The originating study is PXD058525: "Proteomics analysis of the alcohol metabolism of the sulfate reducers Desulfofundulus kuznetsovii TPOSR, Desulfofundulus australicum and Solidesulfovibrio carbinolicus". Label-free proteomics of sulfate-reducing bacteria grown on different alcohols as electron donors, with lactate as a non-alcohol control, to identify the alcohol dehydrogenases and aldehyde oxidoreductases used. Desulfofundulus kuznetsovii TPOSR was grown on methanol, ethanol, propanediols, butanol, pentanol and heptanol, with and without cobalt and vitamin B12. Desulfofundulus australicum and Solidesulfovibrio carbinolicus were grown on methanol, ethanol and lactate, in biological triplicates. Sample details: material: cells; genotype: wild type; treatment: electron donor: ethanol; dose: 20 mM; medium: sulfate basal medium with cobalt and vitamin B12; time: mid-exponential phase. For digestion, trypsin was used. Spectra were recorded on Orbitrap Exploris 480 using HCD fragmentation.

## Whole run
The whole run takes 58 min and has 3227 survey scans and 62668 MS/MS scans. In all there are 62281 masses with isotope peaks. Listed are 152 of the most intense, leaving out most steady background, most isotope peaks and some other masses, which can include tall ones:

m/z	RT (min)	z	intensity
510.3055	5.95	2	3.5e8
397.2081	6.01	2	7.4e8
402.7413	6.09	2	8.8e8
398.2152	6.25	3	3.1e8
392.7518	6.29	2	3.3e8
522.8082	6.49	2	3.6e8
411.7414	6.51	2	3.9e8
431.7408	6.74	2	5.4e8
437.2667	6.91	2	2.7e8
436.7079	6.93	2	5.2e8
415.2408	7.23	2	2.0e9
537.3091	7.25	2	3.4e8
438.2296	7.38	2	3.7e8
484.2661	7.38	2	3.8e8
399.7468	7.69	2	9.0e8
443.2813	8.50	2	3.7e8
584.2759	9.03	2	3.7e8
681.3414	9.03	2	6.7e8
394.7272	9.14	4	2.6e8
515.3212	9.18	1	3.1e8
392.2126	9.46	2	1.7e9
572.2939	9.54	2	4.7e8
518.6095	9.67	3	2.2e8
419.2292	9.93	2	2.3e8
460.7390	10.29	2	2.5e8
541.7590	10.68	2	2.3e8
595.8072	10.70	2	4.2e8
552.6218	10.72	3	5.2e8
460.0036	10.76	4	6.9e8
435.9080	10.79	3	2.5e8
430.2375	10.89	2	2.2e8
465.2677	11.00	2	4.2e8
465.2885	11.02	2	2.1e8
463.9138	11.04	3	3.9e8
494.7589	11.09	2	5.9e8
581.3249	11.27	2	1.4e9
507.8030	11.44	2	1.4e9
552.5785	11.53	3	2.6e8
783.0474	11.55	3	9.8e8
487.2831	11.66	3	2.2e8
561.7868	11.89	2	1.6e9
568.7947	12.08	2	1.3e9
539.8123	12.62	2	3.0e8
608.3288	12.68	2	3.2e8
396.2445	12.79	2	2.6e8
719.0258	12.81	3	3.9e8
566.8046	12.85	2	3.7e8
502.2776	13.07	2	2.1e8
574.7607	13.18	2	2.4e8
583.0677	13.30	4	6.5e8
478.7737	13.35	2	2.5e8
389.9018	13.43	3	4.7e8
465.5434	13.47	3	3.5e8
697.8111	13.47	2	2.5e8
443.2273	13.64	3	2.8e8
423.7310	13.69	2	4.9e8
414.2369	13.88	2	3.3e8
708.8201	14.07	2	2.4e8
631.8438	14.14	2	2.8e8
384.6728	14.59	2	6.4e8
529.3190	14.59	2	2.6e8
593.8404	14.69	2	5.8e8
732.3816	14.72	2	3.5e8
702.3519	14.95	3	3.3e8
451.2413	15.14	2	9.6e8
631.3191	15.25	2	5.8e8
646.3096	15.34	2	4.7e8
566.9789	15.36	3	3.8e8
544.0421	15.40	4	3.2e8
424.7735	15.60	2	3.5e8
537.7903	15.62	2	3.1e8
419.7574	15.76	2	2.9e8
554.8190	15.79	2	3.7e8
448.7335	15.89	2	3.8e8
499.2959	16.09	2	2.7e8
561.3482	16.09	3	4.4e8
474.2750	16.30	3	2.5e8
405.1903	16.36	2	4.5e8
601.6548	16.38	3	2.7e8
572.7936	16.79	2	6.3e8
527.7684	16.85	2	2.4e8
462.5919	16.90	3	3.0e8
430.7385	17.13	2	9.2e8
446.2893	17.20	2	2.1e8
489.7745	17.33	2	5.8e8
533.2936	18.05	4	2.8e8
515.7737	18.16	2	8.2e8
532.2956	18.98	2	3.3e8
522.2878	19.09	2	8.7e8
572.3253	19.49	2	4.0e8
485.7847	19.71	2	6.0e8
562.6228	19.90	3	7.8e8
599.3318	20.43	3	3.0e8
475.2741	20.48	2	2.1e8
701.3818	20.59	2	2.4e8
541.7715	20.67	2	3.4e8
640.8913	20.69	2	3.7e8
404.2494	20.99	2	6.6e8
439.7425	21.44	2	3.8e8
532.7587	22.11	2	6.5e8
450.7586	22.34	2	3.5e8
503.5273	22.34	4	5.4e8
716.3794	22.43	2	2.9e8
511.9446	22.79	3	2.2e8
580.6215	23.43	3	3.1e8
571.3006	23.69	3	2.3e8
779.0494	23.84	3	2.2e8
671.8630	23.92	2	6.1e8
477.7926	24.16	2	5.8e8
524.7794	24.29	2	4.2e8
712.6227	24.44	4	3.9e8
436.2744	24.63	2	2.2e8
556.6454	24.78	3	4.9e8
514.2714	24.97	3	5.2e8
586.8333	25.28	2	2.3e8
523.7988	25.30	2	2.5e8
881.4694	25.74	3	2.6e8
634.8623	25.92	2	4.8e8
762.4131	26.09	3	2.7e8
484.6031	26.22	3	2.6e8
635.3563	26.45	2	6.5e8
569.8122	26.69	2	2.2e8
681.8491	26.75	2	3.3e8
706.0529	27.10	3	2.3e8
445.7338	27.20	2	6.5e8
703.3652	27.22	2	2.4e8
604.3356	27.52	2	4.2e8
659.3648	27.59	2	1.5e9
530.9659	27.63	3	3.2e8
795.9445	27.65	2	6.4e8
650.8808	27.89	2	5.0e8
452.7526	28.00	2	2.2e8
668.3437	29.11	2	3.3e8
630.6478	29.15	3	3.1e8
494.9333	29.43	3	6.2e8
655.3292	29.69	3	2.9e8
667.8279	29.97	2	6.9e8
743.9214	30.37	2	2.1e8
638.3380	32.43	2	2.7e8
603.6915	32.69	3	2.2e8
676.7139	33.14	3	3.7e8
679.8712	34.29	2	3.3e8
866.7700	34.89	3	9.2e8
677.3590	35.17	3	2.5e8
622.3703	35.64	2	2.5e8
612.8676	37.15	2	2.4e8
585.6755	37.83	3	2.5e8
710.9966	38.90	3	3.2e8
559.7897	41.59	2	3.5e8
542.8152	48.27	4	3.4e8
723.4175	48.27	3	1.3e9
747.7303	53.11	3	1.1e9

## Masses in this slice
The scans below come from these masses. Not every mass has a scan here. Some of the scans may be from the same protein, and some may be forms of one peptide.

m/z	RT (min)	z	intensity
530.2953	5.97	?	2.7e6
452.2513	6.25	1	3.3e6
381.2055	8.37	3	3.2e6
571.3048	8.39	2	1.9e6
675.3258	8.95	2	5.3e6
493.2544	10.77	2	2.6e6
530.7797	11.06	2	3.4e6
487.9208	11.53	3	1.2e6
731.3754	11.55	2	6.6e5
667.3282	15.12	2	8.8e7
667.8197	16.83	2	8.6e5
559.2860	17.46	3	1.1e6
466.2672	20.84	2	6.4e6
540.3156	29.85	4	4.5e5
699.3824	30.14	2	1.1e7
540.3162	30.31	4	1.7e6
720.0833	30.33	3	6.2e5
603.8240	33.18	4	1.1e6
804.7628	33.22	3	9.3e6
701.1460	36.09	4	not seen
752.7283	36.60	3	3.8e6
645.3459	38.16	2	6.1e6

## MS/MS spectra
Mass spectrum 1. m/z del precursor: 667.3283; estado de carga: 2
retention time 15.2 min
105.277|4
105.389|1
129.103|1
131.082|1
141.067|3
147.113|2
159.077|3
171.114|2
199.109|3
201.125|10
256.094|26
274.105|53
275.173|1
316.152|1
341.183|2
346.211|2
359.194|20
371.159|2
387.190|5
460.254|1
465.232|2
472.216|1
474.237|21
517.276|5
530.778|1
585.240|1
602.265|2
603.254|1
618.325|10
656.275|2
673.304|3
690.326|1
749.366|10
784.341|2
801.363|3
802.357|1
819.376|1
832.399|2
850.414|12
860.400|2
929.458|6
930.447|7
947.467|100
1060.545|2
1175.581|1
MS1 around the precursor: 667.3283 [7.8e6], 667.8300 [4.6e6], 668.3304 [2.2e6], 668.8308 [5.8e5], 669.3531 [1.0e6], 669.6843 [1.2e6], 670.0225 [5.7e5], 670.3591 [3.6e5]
Candidate: ASDIPTMTGNAQK
Confidence: very strong, 99%
Peak annotations: y1 +K = 147.113 | y2 +Q = 275.173 | y3 +A = 346.211 | y4 +N = 460.254 | y5 +G = 517.276 | y6 +T = 618.325 | y7 +M = 749.366 | y8 +T = 850.414 | y9 +P = 947.467 | y9^2 = 474.237 | y10 +I = 1060.545 | y10^2 = 530.778 | y11 +D = 1175.581 | b2 +AS = 159.077 | b3 +D = 274.105 | b4 +I = 387.190 | y1-H2O = 129.103 | y8-H2O = 832.399 | y9-H2O = 929.458 | y9-NH3 = 930.447 | y9-H2O^2 = 465.232 | b2-H2O = 141.067 | b3-H2O = 256.094 | a2 = 131.082 | a4 = 359.194 | internal-PT-CO = 171.114 | internal-PT = 199.109 | internal-SDI = 316.152 | internal-PTMTGN = 602.265

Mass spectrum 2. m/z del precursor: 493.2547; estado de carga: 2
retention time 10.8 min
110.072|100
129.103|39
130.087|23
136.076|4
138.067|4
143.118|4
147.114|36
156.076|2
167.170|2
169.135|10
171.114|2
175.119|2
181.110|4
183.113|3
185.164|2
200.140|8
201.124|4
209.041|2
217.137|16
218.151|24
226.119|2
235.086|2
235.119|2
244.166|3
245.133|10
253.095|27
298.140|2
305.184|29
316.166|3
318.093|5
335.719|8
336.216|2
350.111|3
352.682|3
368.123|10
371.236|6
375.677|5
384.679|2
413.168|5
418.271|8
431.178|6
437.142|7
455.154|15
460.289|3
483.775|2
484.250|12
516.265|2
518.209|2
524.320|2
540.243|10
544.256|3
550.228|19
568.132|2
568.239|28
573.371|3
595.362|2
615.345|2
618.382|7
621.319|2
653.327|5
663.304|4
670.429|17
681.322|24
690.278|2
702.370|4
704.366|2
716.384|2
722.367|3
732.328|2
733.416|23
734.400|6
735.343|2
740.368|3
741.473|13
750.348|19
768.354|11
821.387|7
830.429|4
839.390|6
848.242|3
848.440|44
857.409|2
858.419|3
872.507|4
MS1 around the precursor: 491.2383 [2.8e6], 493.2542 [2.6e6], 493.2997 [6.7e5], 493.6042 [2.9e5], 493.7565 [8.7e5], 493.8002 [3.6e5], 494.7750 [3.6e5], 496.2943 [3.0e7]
Candidate: HDDSLLSAK
Confidence: very strong, 99%
Peak annotations: y1 +K = 147.114 | y2 +A = 218.151 | y3 +S = 305.184 | y4 +L = 418.271 | y6 +SL = 618.382 | y7 +D = 733.416 | y8 +D = 848.440 | b2 +HD = 253.095 | b3 +D = 368.123 | b4 +S = 455.154 | b5 +L = 568.239 | b6 +L = 681.322 | b7 +S = 768.354 | b7^2 = 384.679 | b8 +A = 839.390 | y1-H2O = 129.103 | y1-NH3 = 130.087 | y2-H2O = 200.140 | y2-NH3 = 201.124 | y7-NH3 = 716.384 | y8-H2O = 830.429 | b2-H2O = 235.086 | b3-H2O = 350.111 | b4-H2O = 437.142 | b5-H2O = 550.228 | b6-H2O = 663.304 | b7-H2O = 750.348 | b7-H2O^2 = 375.677 | b8-H2O = 821.387 | a5 = 540.243 | a6 = 653.327 | prec-H2O^2 = 484.250 | internal-DDS = 318.093 | internal-DDSL = 431.178 | imm(H) = 110.072

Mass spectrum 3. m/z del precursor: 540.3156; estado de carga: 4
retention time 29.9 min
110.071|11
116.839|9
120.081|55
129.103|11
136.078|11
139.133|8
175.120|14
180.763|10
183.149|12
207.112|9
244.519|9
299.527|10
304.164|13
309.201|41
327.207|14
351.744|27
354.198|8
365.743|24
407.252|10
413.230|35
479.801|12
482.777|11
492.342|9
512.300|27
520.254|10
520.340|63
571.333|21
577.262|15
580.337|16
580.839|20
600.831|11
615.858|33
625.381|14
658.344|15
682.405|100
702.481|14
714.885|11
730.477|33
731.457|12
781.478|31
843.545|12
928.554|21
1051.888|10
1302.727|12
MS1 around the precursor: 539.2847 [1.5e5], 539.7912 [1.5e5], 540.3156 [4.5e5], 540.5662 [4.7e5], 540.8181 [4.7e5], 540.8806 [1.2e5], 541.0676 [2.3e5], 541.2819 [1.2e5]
Candidate: IRHLPIIDGSGAFVGLVTHR
Confidence: very strong, 99%
Peak annotations: y1 +R = 175.120 | y3 +TH = 413.230 | y4 +V = 512.300 | y5 +L = 625.381 | y6 +G = 682.405 | y7 +V = 781.478 | y8 +F = 928.554 | y12^2 = 600.831 | y13^2 +D = 658.344 | y14^2 +I = 714.885 | b3 +IRH = 407.252 | b4 +L = 520.340 | b5^2 +P = 309.201 | b6 +I = 730.477 | b6^2 = 365.743 | b8^2 +ID = 479.801 | b11^2 +GSG = 580.337 | b12^2 +A = 615.858 | b11-H2O^2 = 571.333 | a4 = 492.342 | a6 = 702.481 | imm(H) = 110.071 | imm(F) = 120.081 | b11^2 isotope = 580.839

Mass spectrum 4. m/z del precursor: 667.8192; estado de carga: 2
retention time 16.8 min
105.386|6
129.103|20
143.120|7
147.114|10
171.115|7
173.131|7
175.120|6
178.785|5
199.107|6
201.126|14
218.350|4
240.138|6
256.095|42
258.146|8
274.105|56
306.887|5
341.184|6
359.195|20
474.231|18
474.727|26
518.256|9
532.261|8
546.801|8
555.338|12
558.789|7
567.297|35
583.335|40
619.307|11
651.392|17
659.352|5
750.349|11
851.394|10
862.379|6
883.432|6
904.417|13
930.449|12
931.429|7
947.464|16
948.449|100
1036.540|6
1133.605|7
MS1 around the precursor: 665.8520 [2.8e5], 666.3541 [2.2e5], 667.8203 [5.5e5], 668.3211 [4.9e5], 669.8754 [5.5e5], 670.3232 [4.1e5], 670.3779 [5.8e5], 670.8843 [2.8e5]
Against scan 1, this peptide measures about 0.98 Da heavier. Shared peaks include that scan's b3 and y1. Shifted by that mass: that scan's y5 to 518.256, y6 to 619.307, y7 to 750.349, y8 to 851.394, y9 to 948.449.
Candidate: ASDIPTMTGN[Deamidated]AQK
Confidence: moderate, 70%
Next best: ASDIPTMTGNAQ[Deamidated]K, very weak, 25%
These differ only in where the modification sits.
Peak annotations (first sequence): y1 +K = 147.114 | y5 = 518.256 | y6 +T = 619.307 | y7 +M = 750.349 | y8 +T = 851.394 | y9 +P = 948.449 | y9^2 = 474.727 | b3 +ASD = 274.105 | y1-H2O = 129.103 | y2-NH3 = 258.146 | y9-NH3 = 931.429 | b3-H2O = 256.095 | internal-PT-CO = 171.115 | internal-PT = 199.107

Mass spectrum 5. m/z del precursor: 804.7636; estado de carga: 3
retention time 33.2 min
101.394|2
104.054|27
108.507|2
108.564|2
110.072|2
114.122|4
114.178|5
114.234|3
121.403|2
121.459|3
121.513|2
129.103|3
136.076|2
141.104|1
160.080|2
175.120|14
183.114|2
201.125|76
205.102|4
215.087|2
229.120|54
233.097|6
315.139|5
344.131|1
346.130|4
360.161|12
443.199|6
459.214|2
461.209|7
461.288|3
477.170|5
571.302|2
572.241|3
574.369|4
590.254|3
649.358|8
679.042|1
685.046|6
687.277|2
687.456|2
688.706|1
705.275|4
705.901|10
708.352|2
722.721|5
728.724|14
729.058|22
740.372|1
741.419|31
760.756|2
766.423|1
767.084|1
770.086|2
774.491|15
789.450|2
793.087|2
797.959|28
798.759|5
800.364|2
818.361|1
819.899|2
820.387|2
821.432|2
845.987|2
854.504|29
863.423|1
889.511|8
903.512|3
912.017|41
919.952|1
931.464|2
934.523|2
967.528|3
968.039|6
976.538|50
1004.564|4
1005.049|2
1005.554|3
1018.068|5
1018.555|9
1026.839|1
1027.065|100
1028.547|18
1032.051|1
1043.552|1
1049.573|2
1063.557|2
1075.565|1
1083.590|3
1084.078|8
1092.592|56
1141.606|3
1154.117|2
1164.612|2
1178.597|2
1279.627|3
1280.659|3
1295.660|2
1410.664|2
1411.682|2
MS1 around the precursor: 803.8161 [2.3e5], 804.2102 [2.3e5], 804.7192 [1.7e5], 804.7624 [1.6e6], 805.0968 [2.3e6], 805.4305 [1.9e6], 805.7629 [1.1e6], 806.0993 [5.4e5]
Candidate: DLMTEDLIALRHDDSLLSAKR
Confidence: very strong, 99%
Peak annotations: y1 +R = 175.120 | y4 +SAK = 461.288 | y5 +L = 574.369 | y6 +L = 687.456 | y7 +S = 774.491 | y8 +D = 889.511 | y10 +HD = 1141.606 | y10^2 = 571.302 | y11^2 +R = 649.358 | y12^2 +L = 705.901 | y13^2 +A = 741.419 | y14^2 +I = 797.959 | y15^2 +L = 854.504 | y16^2 +D = 912.017 | y17^2 +E = 976.538 | y18^2 +T = 1027.065 | y18^3 = 685.046 | y19^2 +M = 1092.592 | y19^3 = 728.724 | y20^3 +L = 766.423 | b2 +DL = 229.120 | b3 +M = 360.161 | b4 +T = 461.209 | b5 +E = 590.254 | b6 +D = 705.275 | b7 +L = 818.361 | b14^2 = 819.899 | b15^2 +S = 863.423 | b16^2 +L = 919.952 | y14-NH3^2 = 789.450 | y15-NH3^2 = 845.987 | y16-NH3^2 = 903.512 | y17-H2O^2 = 967.528 | y18-H2O^2 = 1018.068 | y18-NH3^2 = 1018.555 | y19-H2O^2 = 1083.590 | y19-NH3^2 = 1084.078 | b4-H2O = 443.199 | b5-H2O = 572.241 | b6-H2O = 687.277 | b7-H2O = 800.364 | a2 = 201.125 | prec-H2O^3 = 798.759 | internal-MT-CO = 205.102 | internal-MT-H2O = 215.087 | internal-MT = 233.097 | internal-TED = 346.130 | internal-TEDL = 459.214 | internal-MTED = 477.170 | imm(M) = 104.054 | imm(H) = 110.072 | y19^3 isotope = 729.058

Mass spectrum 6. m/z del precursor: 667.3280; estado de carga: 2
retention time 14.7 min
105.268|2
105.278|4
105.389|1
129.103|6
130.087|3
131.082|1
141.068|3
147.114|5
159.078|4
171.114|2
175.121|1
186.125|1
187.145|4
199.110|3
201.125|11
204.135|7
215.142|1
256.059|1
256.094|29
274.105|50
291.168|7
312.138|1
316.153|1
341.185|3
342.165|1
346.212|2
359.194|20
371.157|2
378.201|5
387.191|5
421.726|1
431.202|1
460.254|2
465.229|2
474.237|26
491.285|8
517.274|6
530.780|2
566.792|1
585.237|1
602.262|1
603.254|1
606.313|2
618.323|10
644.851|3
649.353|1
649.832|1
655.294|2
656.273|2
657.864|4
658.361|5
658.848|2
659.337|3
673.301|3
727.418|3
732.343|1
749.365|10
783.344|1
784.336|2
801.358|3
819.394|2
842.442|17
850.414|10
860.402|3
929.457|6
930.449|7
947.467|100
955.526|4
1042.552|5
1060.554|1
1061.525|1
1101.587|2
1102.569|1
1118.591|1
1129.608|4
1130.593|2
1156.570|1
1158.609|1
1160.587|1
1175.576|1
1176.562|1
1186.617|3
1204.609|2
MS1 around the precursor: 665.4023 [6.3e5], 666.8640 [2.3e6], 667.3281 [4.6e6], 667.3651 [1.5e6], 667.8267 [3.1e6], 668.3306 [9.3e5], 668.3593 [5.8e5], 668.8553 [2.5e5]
Same precursor as scan 1. Shared peaks include that scan's y6, y7, y8, y9, y9^2, y10, y10^2 and y11.
Candidate: ASDIPTMTGNAQK
Confidence: very strong, 99%
Peak annotations: y1 +K = 147.114 | y3 +AQ = 346.212 | y4 +N = 460.254 | y5 +G = 517.274 | y6 +T = 618.323 | y7 +M = 749.365 | y8 +T = 850.414 | y9 +P = 947.467 | y9^2 = 474.237 | y10 +I = 1060.554 | y10^2 = 530.780 | y11 +D = 1175.576 | b2 +AS = 159.078 | b3 +D = 274.105 | b4 +I = 387.191 | y1-H2O = 129.103 | y1-NH3 = 130.087 | y7-NH3 = 732.343 | y9-H2O = 929.457 | y9-NH3 = 930.449 | y9-H2O^2 = 465.229 | y10-H2O = 1042.552 | b2-H2O = 141.068 | b3-H2O = 256.094 | a2 = 131.082 | a4 = 359.194 | internal-PT-CO = 171.114 | internal-PT = 199.110 | internal-SDI = 316.153 | internal-PTMT = 431.202 | internal-PTMTGN = 602.262
Probable second peptide in the scan: TINRLEDISSGK, charge 2, m/z 666.86; its peaks: y2 = 204.135 | b2 = 215.142 | y3 = 291.168 | y4 = 378.201 | y5 = 491.285 | y6 = 606.313 | b6 = 727.418 | b7 = 842.442 | b8 = 955.526 | y10 = 1118.591 | b11 = 1186.617

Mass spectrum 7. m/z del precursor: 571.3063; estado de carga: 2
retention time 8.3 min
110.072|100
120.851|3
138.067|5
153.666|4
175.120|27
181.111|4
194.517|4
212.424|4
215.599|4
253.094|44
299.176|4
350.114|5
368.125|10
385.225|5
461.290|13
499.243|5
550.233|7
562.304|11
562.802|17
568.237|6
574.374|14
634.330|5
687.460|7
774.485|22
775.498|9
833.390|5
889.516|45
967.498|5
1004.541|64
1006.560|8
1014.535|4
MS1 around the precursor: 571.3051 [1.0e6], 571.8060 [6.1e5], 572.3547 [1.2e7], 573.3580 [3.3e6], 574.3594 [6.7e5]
Compared with scan 2, the neutral mass is about 156.10 Da heavier. The peaks in common include that scan's b2, b3 and b5. Shifted by that mass: that scan's y3 to 461.290 (y4 here), y4 to 574.374 (y5 here), y6 to 774.485 (y7 here), y7 to 889.516 (y8 here), y8 to 1004.541 (y9 here).
Candidate: HDDSLLSAKR
Confidence: very strong, 99%
Peak annotations: y1 +R = 175.120 | y4 +SAK = 461.290 | y5 +L = 574.374 | y6 +L = 687.460 | y7 +S = 774.485 | y8 +D = 889.516 | y9 +D = 1004.541 | b2 +HD = 253.094 | b3 +D = 368.125 | b5 +SL = 568.237 | b9 = 967.498 | b3-H2O = 350.114 | b5-H2O = 550.233 | prec-H2O^2 = 562.304 | prec-NH3^2 = 562.802 | imm(H) = 110.072

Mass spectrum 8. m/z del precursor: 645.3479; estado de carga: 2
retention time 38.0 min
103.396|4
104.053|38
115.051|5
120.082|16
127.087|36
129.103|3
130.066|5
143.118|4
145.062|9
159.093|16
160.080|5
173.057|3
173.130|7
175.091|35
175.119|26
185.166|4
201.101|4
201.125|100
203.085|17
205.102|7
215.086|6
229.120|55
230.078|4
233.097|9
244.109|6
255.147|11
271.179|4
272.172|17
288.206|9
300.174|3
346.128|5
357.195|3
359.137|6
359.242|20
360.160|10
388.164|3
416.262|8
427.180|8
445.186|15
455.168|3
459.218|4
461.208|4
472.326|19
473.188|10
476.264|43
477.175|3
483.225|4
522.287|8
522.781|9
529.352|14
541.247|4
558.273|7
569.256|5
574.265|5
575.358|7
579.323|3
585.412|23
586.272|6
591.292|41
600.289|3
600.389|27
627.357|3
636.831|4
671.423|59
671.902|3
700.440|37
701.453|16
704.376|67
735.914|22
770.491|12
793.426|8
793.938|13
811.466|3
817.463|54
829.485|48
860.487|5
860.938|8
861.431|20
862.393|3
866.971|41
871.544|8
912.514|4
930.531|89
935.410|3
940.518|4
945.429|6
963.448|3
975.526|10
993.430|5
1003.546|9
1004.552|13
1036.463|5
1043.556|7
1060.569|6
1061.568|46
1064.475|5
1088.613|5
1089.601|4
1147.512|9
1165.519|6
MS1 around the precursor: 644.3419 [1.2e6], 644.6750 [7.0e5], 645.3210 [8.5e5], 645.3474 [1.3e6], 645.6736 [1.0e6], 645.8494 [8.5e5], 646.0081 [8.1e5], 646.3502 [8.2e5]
Against scan 5, this peptide measures about 1122.59 Da lighter. Shared peaks include that scan's b2, b3, b4 and y1.
Candidate: DLMTEDLIALR
Confidence: very strong, 99%
Peak annotations: y1 +R = 175.119 | y2 +L = 288.206 | y3 +A = 359.242 | y4 +I = 472.326 | y5 +L = 585.412 | y6 +D = 700.440 | y7 +E = 829.485 | y8 +T = 930.531 | y9 +M = 1061.568 | b2 +DL = 229.120 | b3 +M = 360.160 | b4 +T = 461.208 | y2-NH3 = 271.179 | y7-H2O = 811.466 | y8-H2O = 912.514 | y9-H2O = 1043.556 | y9-H2O^2 = 522.287 | y9-NH3^2 = 522.781 | y10-NH3^2 = 579.323 | a2 = 201.125 | prec-NH3^2 = 636.831 | internal-TED = 346.128 | imm(M) = 104.053
Probable second peptide in the scan: AMFDERGWATVAALQLR, charge 3, m/z 645.67; its peaks: b2 = 203.085 | y3 = 416.262 | y4 = 529.352 | y5 = 600.389 | y6 = 671.423 | y7 = 770.491 | y8 = 871.544 | b8 = 993.430 | b9 = 1064.475 | b10 = 1165.519

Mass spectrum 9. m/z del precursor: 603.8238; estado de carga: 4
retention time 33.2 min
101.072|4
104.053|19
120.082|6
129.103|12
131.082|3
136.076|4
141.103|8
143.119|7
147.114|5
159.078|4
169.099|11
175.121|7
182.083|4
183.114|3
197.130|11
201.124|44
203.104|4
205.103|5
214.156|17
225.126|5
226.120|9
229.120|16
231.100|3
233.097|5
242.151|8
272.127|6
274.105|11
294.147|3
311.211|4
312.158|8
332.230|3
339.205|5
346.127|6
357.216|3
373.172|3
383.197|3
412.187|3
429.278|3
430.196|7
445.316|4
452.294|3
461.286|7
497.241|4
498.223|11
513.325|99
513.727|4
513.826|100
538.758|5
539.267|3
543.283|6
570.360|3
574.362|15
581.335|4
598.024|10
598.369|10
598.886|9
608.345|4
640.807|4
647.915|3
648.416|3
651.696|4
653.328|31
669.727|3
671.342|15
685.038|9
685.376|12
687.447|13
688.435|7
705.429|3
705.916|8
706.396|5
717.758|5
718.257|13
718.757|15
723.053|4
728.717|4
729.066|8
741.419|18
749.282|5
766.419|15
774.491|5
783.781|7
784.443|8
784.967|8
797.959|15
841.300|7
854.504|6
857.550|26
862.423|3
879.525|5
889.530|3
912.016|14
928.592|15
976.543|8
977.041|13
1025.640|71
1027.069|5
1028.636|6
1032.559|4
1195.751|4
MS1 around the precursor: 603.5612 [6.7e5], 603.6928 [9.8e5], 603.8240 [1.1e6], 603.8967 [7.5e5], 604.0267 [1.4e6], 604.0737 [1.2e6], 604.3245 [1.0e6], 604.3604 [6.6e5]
Same neutral mass as scan 5, in a different charge state and at about the same time. Recurring here: scan 5's y14^2, y15^2, y16^2, y17^2, y18^2, y18^3, y19^3 and y20^3.
Candidate: DLMTEDLIALRHDDSLLSAKR
Confidence: very strong, 99%
Peak annotations: y1 +R = 175.121 | y4 +SAK = 461.286 | y5 +L = 574.362 | y6 +L = 687.447 | y7 +S = 774.491 | y8 +D = 889.530 | y13^2 = 741.419 | y14^2 +I = 797.959 | y15^2 +L = 854.504 | y16^2 +D = 912.016 | y16^3 = 608.345 | y17^2 +E = 976.543 | y18^2 +T = 1027.069 | y18^3 = 685.038 | y19^3 +M = 728.717 | y20^3 +L = 766.419 | b2 +DL = 229.120 | a2 = 201.124 | internal-TED = 346.127 | imm(M) = 104.053 | y18^3 isotope = 685.376 | y17^2 isotope = 977.041
Probable second peptide in the scan: QLSADVGIPAGLIELGKK, charge 3, m/z 603.69; its peaks: y1 = 147.114 | b2 = 242.151 | y3 = 332.230 | y4 = 445.316 | b7 = 671.342 | y8 = 857.550 | y9 = 928.592 | y10 = 1025.640 | y12 = 1195.751

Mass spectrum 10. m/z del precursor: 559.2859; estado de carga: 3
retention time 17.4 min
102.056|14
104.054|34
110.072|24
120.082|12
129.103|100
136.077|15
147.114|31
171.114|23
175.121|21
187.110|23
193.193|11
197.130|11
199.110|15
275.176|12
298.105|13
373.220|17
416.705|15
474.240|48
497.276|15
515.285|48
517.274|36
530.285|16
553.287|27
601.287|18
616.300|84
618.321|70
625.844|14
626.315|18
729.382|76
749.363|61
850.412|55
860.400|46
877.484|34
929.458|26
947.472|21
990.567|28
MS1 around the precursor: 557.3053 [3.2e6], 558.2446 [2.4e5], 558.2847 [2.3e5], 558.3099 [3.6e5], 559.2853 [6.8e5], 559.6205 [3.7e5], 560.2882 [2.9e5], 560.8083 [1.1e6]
Against scan 1, the neutral mass is about 342.19 Da heavier. Recurring here: that scan's y1, y2, y5, y6, y7, y8, y9 and y9^2. Moved by the same mass: scan 1's b3 to 616.300 (b6 here), b4 to 729.382 (b7 here).
Candidate: DVKASDIPTMTGNAQK
Confidence: very strong, 99%
Peak annotations: y1 +K = 147.114 | y2 +Q = 275.176 | y5 +GNA = 517.274 | y6 +T = 618.321 | y7 +M = 749.363 | y8 +T = 850.412 | y9 +P = 947.472 | y9^2 = 474.240 | b6 = 616.300 | b7 +I = 729.382 | y1-H2O = 129.103 | y6-NH3 = 601.287 | y8-H2O^2 = 416.705 | y9-H2O = 929.458 | b4-NH3^2 = 199.110 | a2 = 187.110 | prec-H2O^3 = 553.287 | imm(M) = 104.054

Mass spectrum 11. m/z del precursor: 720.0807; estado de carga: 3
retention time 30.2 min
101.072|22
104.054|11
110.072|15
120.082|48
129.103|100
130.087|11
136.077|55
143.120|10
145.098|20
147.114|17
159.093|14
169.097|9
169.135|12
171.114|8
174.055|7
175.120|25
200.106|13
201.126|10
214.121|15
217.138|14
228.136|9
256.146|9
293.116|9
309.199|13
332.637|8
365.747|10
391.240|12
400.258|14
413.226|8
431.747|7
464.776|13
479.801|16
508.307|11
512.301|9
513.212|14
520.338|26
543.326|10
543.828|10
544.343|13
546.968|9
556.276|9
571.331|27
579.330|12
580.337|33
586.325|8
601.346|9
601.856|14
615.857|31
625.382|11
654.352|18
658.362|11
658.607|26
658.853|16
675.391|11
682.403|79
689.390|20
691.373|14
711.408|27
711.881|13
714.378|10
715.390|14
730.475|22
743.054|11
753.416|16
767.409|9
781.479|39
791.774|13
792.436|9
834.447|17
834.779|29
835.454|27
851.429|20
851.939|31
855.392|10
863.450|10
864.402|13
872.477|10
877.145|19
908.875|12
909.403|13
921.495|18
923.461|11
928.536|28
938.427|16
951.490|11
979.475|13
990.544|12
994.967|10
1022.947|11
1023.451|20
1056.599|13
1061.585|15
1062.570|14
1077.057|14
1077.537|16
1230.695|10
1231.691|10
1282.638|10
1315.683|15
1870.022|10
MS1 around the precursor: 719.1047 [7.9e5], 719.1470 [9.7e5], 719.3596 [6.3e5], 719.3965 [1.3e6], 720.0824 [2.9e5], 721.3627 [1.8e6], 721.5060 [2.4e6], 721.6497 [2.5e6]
Same neutral mass as scan 3, at another charge and at about the same time. The peaks in common include scan 3's b12^2, y1, y3, y4, y5, y6, y7 and y8.
Candidate: IRHLPIIDGSGAFVGLVTHR
Confidence: strong, 90%
Peak annotations: y1 +R = 175.120 | y3 +TH = 413.226 | y4 +V = 512.301 | y5 +L = 625.382 | y6 +G = 682.403 | y7 +V = 781.479 | y7^2 = 391.240 | y8 +F = 928.536 | y8^2 = 464.776 | y10 +GA = 1056.599 | y13 +DGS = 1315.683 | b4 = 520.338 | b5^2 +P = 309.199 | b6 +I = 730.475 | b6^2 = 365.747 | b8^2 +ID = 479.801 | b9^2 +G = 508.307 | b11^2 +SG = 580.337 | b12 +A = 1230.695 | b12^2 = 615.857 | b13^2 +F = 689.390 | b11-H2O^2 = 571.331 | imm(H) = 110.072 | imm(F) = 120.082 | b12 isotope = 1231.691

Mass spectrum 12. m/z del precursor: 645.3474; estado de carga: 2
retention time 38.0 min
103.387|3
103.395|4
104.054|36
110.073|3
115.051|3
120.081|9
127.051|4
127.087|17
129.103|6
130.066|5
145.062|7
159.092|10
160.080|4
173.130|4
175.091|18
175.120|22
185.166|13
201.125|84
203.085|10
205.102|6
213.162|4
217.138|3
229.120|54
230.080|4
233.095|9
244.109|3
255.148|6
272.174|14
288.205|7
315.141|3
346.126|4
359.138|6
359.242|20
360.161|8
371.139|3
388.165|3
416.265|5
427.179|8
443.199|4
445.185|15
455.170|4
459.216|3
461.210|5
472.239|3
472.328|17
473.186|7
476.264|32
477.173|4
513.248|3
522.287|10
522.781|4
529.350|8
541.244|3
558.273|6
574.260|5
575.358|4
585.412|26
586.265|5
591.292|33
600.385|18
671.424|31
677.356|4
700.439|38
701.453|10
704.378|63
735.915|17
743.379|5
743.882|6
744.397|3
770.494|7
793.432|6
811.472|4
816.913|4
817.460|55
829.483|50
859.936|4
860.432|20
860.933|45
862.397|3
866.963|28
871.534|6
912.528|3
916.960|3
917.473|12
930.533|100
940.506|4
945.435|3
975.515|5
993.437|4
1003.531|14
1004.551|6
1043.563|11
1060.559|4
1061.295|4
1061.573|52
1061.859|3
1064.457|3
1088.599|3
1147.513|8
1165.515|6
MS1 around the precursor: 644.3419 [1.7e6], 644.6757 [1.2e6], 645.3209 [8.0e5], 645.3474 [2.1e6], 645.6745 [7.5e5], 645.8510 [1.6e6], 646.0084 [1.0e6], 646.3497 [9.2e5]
The same precursor as scan 8 and at about the same time. Shared peaks include scan 8's y2, y3, y4, y5, y6, y7, y8 and y9.
Candidate: DLMTEDLIALR
Confidence: very strong, 99%
Peak annotations: y1 +R = 175.120 | y2 +L = 288.205 | y3 +A = 359.242 | y4 +I = 472.328 | y5 +L = 585.412 | y6 +D = 700.439 | y7 +E = 829.483 | y8 +T = 930.533 | y9 +M = 1061.573 | b2 +DL = 229.120 | b3 +M = 360.161 | b4 +T = 461.210 | y7-H2O = 811.472 | y8-H2O = 912.528 | y9-H2O = 1043.563 | y9-H2O^2 = 522.287 | y9-NH3^2 = 522.781 | b4-H2O = 443.199 | a2 = 201.125 | internal-MT-CO = 205.102 | internal-MT = 233.095 | internal-TED = 346.126 | imm(M) = 104.054
Probable second peptide in the scan: AMFDERGWATVAALQLR, charge 3, m/z 645.67; its peaks: b2 = 203.085 | y3 = 416.265 | y4 = 529.350 | y5 = 600.385 | y6 = 671.424 | y7 = 770.494 | b8 = 993.437 | b10 = 1165.515

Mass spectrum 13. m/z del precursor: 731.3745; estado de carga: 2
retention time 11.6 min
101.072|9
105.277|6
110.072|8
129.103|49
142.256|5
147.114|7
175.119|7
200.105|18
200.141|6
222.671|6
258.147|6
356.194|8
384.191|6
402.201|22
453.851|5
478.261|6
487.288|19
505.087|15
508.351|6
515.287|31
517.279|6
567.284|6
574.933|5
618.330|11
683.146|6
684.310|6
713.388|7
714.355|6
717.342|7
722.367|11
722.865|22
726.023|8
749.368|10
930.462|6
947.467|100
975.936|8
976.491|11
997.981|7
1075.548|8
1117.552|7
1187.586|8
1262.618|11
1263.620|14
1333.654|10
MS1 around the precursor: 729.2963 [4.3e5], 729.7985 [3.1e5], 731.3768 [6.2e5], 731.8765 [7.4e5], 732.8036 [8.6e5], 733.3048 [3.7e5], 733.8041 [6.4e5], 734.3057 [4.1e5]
Compared with scan 1, this peptide measures about 128.09 Da heavier. The peaks in common include scan 1's y1, y5, y6, y7 and y9. Moved by the same mass: that scan's b3 to 402.201 (b4 here), b4 to 515.287 (b5 here).
Candidate: KASDIPTMTGNAQK
Confidence: very strong, 99%
Peak annotations: y1 +K = 147.114 | y5 = 517.279 | y6 +T = 618.330 | y7 +M = 749.368 | y9 +PT = 947.467 | y12 +SDI = 1262.618 | y13 +A = 1333.654 | b2 +KA = 200.141 | b4 +SD = 402.201 | b5 +I = 515.287 | b7 +PT = 713.388 | b12 = 1187.586 | y1-H2O = 129.103 | y2-NH3 = 258.147 | b4-H2O = 384.191 | prec-H2O^2 = 722.367 | prec-NH3^2 = 722.865 | internal-AQ = 200.105 | imm(Q) = 101.072 | y12 isotope = 1263.620

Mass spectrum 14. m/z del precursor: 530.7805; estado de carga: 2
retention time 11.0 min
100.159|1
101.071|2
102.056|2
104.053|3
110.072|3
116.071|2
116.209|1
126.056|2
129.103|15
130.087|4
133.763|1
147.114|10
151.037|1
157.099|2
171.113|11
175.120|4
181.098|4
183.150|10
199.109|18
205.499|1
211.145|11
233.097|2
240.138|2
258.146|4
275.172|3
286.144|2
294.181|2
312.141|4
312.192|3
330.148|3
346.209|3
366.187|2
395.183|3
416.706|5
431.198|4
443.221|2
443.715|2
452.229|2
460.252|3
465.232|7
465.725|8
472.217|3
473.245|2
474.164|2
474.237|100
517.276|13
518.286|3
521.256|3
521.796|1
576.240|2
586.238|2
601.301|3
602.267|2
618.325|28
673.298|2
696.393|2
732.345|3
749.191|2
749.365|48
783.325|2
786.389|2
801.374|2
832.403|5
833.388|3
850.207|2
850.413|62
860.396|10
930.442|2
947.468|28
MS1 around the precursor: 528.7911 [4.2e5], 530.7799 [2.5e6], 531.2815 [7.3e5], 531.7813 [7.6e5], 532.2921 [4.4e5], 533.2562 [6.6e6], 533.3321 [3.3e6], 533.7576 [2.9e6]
Relative to scan 6, the neutral mass is about 273.10 Da lighter. The peaks in common include scan 6's y3, y4, y5, y6, y7, y8, y9 and y9^2.
Candidate: IPTMTGNAQK
Confidence: very strong, 99%
Peak annotations: y1 +K = 147.114 | y2 +Q = 275.172 | y3 +A = 346.209 | y4 +N = 460.252 | y5 +G = 517.276 | y6 +T = 618.325 | y7 +M = 749.365 | y8 +T = 850.413 | y9 +P = 947.468 | y9^2 = 474.237 | b2 +IP = 211.145 | b3 +T = 312.192 | b6 +MTG = 601.301 | b8 +NA = 786.389 | y1-H2O = 129.103 | y1-NH3 = 130.087 | y2-NH3 = 258.146 | y4-NH3 = 443.221 | y7-NH3 = 732.345 | y8-H2O = 832.403 | y8-NH3 = 833.388 | y8-H2O^2 = 416.706 | y9-NH3 = 930.442 | y9-H2O^2 = 465.232 | y9-NH3^2 = 465.725 | b3-H2O = 294.181 | a2 = 183.150 | internal-PT-CO = 171.113 | internal-PT-H2O = 181.098 | internal-PT = 199.109 | internal-TM = 233.097 | internal-PTM-H2O = 312.141 | internal-PTM = 330.148 | internal-PTMT = 431.198 | internal-PTMTGN = 602.267 | imm(Q) = 101.071 | imm(M) = 104.053

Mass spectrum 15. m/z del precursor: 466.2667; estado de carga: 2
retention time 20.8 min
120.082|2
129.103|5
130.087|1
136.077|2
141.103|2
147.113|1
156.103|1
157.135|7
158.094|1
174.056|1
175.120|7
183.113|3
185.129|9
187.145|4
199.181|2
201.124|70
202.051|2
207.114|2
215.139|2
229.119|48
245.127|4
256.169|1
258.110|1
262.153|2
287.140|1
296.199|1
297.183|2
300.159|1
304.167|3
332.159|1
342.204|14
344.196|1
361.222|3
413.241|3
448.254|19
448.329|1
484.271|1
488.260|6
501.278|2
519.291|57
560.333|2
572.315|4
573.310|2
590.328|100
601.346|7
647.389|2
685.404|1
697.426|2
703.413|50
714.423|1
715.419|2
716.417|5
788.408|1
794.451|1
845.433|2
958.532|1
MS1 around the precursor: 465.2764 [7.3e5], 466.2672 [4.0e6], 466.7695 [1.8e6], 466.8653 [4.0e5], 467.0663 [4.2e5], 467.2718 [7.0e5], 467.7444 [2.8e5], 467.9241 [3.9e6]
Candidate: DLLAASVSR
Confidence: very strong, 99%
Peak annotations: y1 +R = 175.120 | y2 +S = 262.153 | y3 +V = 361.222 | y4 +S = 448.254 | y5 +A = 519.291 | y6 +A = 590.328 | y7 +L = 703.413 | b2 +DL = 229.119 | b3 +L = 342.204 | b4 +A = 413.241 | y1-NH3 = 158.094 | y2-NH3 = 245.127 | y3-NH3 = 344.196 | y5-H2O = 501.278 | y6-H2O = 572.315 | y7-H2O = 685.404 | a2 = 201.124 | internal-LA-CO = 157.135 | internal-LA = 185.129 | internal-LAA = 256.169

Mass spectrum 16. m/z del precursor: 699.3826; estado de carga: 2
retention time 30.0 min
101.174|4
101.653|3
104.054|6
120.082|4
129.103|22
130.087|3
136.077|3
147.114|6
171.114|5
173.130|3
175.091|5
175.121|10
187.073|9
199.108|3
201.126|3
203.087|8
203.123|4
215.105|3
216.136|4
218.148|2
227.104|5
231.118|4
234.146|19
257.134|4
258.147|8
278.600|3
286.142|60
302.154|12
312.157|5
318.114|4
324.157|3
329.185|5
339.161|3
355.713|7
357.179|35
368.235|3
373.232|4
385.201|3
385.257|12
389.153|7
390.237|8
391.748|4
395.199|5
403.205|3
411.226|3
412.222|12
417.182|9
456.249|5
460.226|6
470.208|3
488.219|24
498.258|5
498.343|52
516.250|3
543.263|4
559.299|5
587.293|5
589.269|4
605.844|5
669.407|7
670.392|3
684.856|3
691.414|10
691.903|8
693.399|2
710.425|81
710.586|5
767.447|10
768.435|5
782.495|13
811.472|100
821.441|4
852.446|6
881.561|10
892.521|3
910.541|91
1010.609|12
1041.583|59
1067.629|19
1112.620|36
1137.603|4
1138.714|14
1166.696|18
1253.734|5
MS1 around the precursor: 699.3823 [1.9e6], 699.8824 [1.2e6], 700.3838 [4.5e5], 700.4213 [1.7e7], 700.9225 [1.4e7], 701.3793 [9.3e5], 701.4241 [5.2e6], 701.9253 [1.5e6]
Candidate: ADVAMVTPDLPLR
Confidence: very strong, 99%
Peak annotations: y1 +R = 175.121 | y3 +PL = 385.257 | y4 +L = 498.343 | y6 +PD = 710.425 | y6^2 = 355.713 | y7 +T = 811.472 | y8 +V = 910.541 | y9 +M = 1041.583 | y10 +A = 1112.620 | b2 +AD = 187.073 | b3 +V = 286.142 | b4 +A = 357.179 | b5 +M = 488.219 | b6 +V = 587.293 | y3-NH3 = 368.235 | y6-NH3 = 693.399 | b5-H2O = 470.208 | a3 = 258.147 | a4 = 329.185 | a5 = 460.226 | internal-VA = 171.114 | internal-VT-CO = 173.130 | internal-AM-CO = 175.091 | internal-TP = 199.108 | internal-VT = 201.126 | internal-AM = 203.087 | internal-MV-CO = 203.123 | internal-DV = 215.105 | internal-MV = 231.118 | internal-VAM = 302.154 | internal-AMVT = 403.205 | internal-DVAM = 417.182 | imm(M) = 104.054

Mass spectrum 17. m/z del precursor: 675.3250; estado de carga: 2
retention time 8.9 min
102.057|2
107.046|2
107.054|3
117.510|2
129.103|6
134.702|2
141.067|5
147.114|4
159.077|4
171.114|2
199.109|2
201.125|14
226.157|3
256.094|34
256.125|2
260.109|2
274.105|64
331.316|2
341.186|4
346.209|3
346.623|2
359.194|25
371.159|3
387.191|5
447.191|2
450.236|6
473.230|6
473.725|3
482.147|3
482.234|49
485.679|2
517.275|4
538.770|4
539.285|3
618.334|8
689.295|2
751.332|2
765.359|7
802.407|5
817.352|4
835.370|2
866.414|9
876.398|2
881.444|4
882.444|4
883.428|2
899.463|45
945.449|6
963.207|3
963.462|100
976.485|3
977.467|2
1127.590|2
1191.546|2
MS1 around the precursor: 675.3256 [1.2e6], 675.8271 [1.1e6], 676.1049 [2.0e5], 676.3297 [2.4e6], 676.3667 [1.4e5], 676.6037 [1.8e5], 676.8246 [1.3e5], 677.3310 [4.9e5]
Relative to scan 1, this peptide measures about 15.99 Da heavier. The peaks in common include that scan's b2, b3, b4, y1, y3 and y5. Moved by the same mass, divided by the ion's charge: that scan's y7 to 765.359, y8 to 866.414, y9 to 963.462, y9^2 to 482.234, y10^2 to 538.770.
Candidate: ASDIPTM[Oxidation]TGNAQK
Confidence: very strong, 99%
Peak annotations: y1 +K = 147.114 | y3 +AQ = 346.209 | y5 +GN = 517.275 | y7 +M[Oxidation]T = 765.359 | y8 +T = 866.414 | y9 +P = 963.462 | y9^2 = 482.234 | y10^2 +I = 538.770 | b2 +AS = 159.077 | b3 +D = 274.105 | b4 +I = 387.191 | y1-H2O = 129.103 | y8-CH4SO = 802.407 | y9-CH4SO = 899.463 | y9-H2O = 945.449 | y9-CH4SO^2 = 450.236 | y9-H2O^2 = 473.230 | y9-NH3^2 = 473.725 | b2-H2O = 141.067 | b3-H2O = 256.094 | a4 = 359.194 | internal-PT-CO = 171.114 | internal-PT = 199.109 | internal-PTM[Oxidation]T = 447.191

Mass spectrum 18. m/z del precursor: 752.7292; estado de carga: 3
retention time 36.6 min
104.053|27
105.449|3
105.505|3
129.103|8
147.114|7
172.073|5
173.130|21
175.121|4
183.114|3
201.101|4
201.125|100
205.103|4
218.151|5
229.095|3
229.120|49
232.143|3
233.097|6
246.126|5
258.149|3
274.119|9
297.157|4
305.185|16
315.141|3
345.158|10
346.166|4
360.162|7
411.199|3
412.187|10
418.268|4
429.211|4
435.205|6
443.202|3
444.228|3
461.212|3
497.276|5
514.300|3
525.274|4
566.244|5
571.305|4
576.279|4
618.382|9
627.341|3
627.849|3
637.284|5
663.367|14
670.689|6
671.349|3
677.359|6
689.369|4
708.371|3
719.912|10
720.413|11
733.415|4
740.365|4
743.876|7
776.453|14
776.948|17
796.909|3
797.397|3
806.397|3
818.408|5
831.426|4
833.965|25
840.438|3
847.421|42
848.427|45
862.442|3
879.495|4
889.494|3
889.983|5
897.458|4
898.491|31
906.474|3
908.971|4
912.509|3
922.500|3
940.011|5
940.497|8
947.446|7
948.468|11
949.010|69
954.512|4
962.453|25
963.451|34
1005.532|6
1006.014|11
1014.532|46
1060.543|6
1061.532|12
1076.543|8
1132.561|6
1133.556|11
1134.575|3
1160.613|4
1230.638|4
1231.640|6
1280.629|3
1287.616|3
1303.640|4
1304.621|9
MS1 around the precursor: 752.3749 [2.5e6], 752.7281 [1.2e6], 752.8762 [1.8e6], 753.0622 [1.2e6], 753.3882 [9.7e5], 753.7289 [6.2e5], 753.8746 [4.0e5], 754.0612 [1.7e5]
Against scan 9, this peptide measures about 156.10 Da lighter. Recurring here: that scan's b2. Shifted by that mass, divided by the ion's charge: scan 9's y4 to 305.185 (y3 here), y5 to 418.268 (y4 here), y7 to 618.382 (y6 here), y8 to 733.415 (y7 here), y13^2 to 663.367 (y12^2 here).
Candidate: DLMTEDLIALRHDDSLLSAK
Confidence: very strong, 99%
Peak annotations: y1 +K = 147.114 | y2 +A = 218.151 | y3 +S = 305.185 | y4 +L = 418.268 | y6 +SL = 618.382 | y7 +D = 733.415 | y10^2 +RHD = 571.305 | y11^2 +L = 627.849 | y12^2 +A = 663.367 | y13^2 +I = 719.912 | y14^2 +L = 776.453 | y15^2 +D = 833.965 | y16^2 +E = 898.491 | y17^2 +T = 949.010 | y18^2 +M = 1014.532 | b2 +DL = 229.120 | b3 +M = 360.162 | b4 +T = 461.212 | y1-H2O = 129.103 | y16-NH3^2 = 889.983 | y17-H2O^2 = 940.011 | y17-NH3^2 = 940.497 | y18-H2O^2 = 1005.532 | y18-NH3^2 = 1006.014 | b4-H2O = 443.202 | b11-H2O^2 = 627.341 | a2 = 201.125 | internal-MT-CO = 205.103 | internal-MT = 233.097 | imm(M) = 104.053 | y13^2 isotope = 720.413
Probable second peptide in the scan: SLGNGIDPLAMMER, charge 2, m/z 752.37; its peaks: y1 = 175.121 | b3 = 258.149 | b5 = 429.211 | y3 = 435.205 | y4 = 566.244 | y5 = 637.284 | y7 = 847.421 | y8 = 962.453 | y10 = 1132.561

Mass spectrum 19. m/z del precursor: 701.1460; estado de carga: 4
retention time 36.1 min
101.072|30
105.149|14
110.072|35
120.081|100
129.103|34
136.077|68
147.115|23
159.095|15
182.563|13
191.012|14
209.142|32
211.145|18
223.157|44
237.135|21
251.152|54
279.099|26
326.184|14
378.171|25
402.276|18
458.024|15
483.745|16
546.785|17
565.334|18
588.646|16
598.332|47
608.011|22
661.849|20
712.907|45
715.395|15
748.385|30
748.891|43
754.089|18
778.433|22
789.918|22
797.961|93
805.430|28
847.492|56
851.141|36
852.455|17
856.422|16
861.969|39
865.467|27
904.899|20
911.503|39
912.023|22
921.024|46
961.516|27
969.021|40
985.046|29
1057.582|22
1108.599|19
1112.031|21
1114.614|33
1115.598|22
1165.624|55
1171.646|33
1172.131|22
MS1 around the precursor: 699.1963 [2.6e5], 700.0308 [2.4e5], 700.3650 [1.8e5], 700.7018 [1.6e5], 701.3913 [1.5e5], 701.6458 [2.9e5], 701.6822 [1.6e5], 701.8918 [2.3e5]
Candidate: HLPIIDGSGAFVGLVTHRDLLAASVSR
Confidence: strong, 90%
Peak annotations: y13^2 = 712.907 | y15^2 +GL = 797.961 | y16^2 +V = 847.492 | y16^3 = 565.334 | y17^2 +F = 921.024 | y19^2 +GA = 985.046 | y22^2 +DGS = 1114.614 | y25^3 +PII = 851.141 | b2 +HL = 251.152 | b10 = 961.516 | b11 +F = 1108.599 | y17-H2O^2 = 912.023 | a2 = 223.157 | imm(H) = 110.072 | imm(F) = 120.081

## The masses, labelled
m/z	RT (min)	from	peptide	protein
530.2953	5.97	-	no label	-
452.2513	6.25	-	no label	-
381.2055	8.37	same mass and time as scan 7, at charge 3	HDDSLLSAKR	CBS domain-containing protein (A0A4P6HNI6)
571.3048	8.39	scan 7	HDDSLLSAKR	CBS domain-containing protein (A0A4P6HNI6)
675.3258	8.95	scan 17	ASDIPTM[Oxidation]TGNAQK	L-threonine dehydrogenase (A0A4P6HFU0)
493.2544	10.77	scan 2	HDDSLLSAK	CBS domain-containing protein (A0A4P6HNI6)
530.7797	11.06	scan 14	IPTMTGNAQK	L-threonine dehydrogenase (A0A4P6HFU0)
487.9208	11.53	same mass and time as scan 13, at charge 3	KASDIPTMTGNAQK	L-threonine dehydrogenase (A0A4P6HFU0)
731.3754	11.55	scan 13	KASDIPTMTGNAQK	L-threonine dehydrogenase (A0A4P6HFU0)
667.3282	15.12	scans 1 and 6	ASDIPTMTGNAQK	L-threonine dehydrogenase (A0A4P6HFU0)
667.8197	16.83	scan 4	ASDIPTMTGN[Deamidated]AQK (site uncertain)	L-threonine dehydrogenase (A0A4P6HFU0)
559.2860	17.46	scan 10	DVKASDIPTMTGNAQK	L-threonine dehydrogenase (A0A4P6HFU0)
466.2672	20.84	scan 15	DLLAASVSR	CBS domain-containing protein (A0A4P6HNI6)
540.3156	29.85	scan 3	IRHLPIIDGSGAFVGLVTHR	CBS domain-containing protein (A0A4P6HNI6)
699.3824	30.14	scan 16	ADVAMVTPDLPLR	CBS domain-containing protein (A0A4P6HNI6)
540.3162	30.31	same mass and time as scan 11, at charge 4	IRHLPIIDGSGAFVGLVTHR	CBS domain-containing protein (A0A4P6HNI6)
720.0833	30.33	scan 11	IRHLPIIDGSGAFVGLVTHR	CBS domain-containing protein (A0A4P6HNI6)
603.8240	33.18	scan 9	DLMTEDLIALRHDDSLLSAKR	CBS domain-containing protein (A0A4P6HNI6)
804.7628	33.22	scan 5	DLMTEDLIALRHDDSLLSAKR	CBS domain-containing protein (A0A4P6HNI6)
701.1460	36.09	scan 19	HLPIIDGSGAFVGLVTHRDLLAASVSR	CBS domain-containing protein (A0A4P6HNI6)
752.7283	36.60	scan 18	DLMTEDLIALRHDDSLLSAK	CBS domain-containing protein (A0A4P6HNI6)
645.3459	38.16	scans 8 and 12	DLMTEDLIALR	CBS domain-containing protein (A0A4P6HNI6)

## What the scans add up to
- Scans 1, 4, 6, 10, 13, 14 and 17: 4 peptides of L-threonine dehydrogenase (C3Y92_00550, A0A4P6HFU0, Solidesulfovibrio carbinolicus). These scans cover residues 354-369 of its 393 residues.
- Scans 2, 3, 5, 7, 8, 9, 11, 12, 15, 16, 18 and 19: 9 peptides of CBS domain-containing protein (C3Y92_10330, A0A4P6HNI6, Solidesulfovibrio carbinolicus). These scans cover residues 6-26, 33-61 and 85-97 of its 152 residues.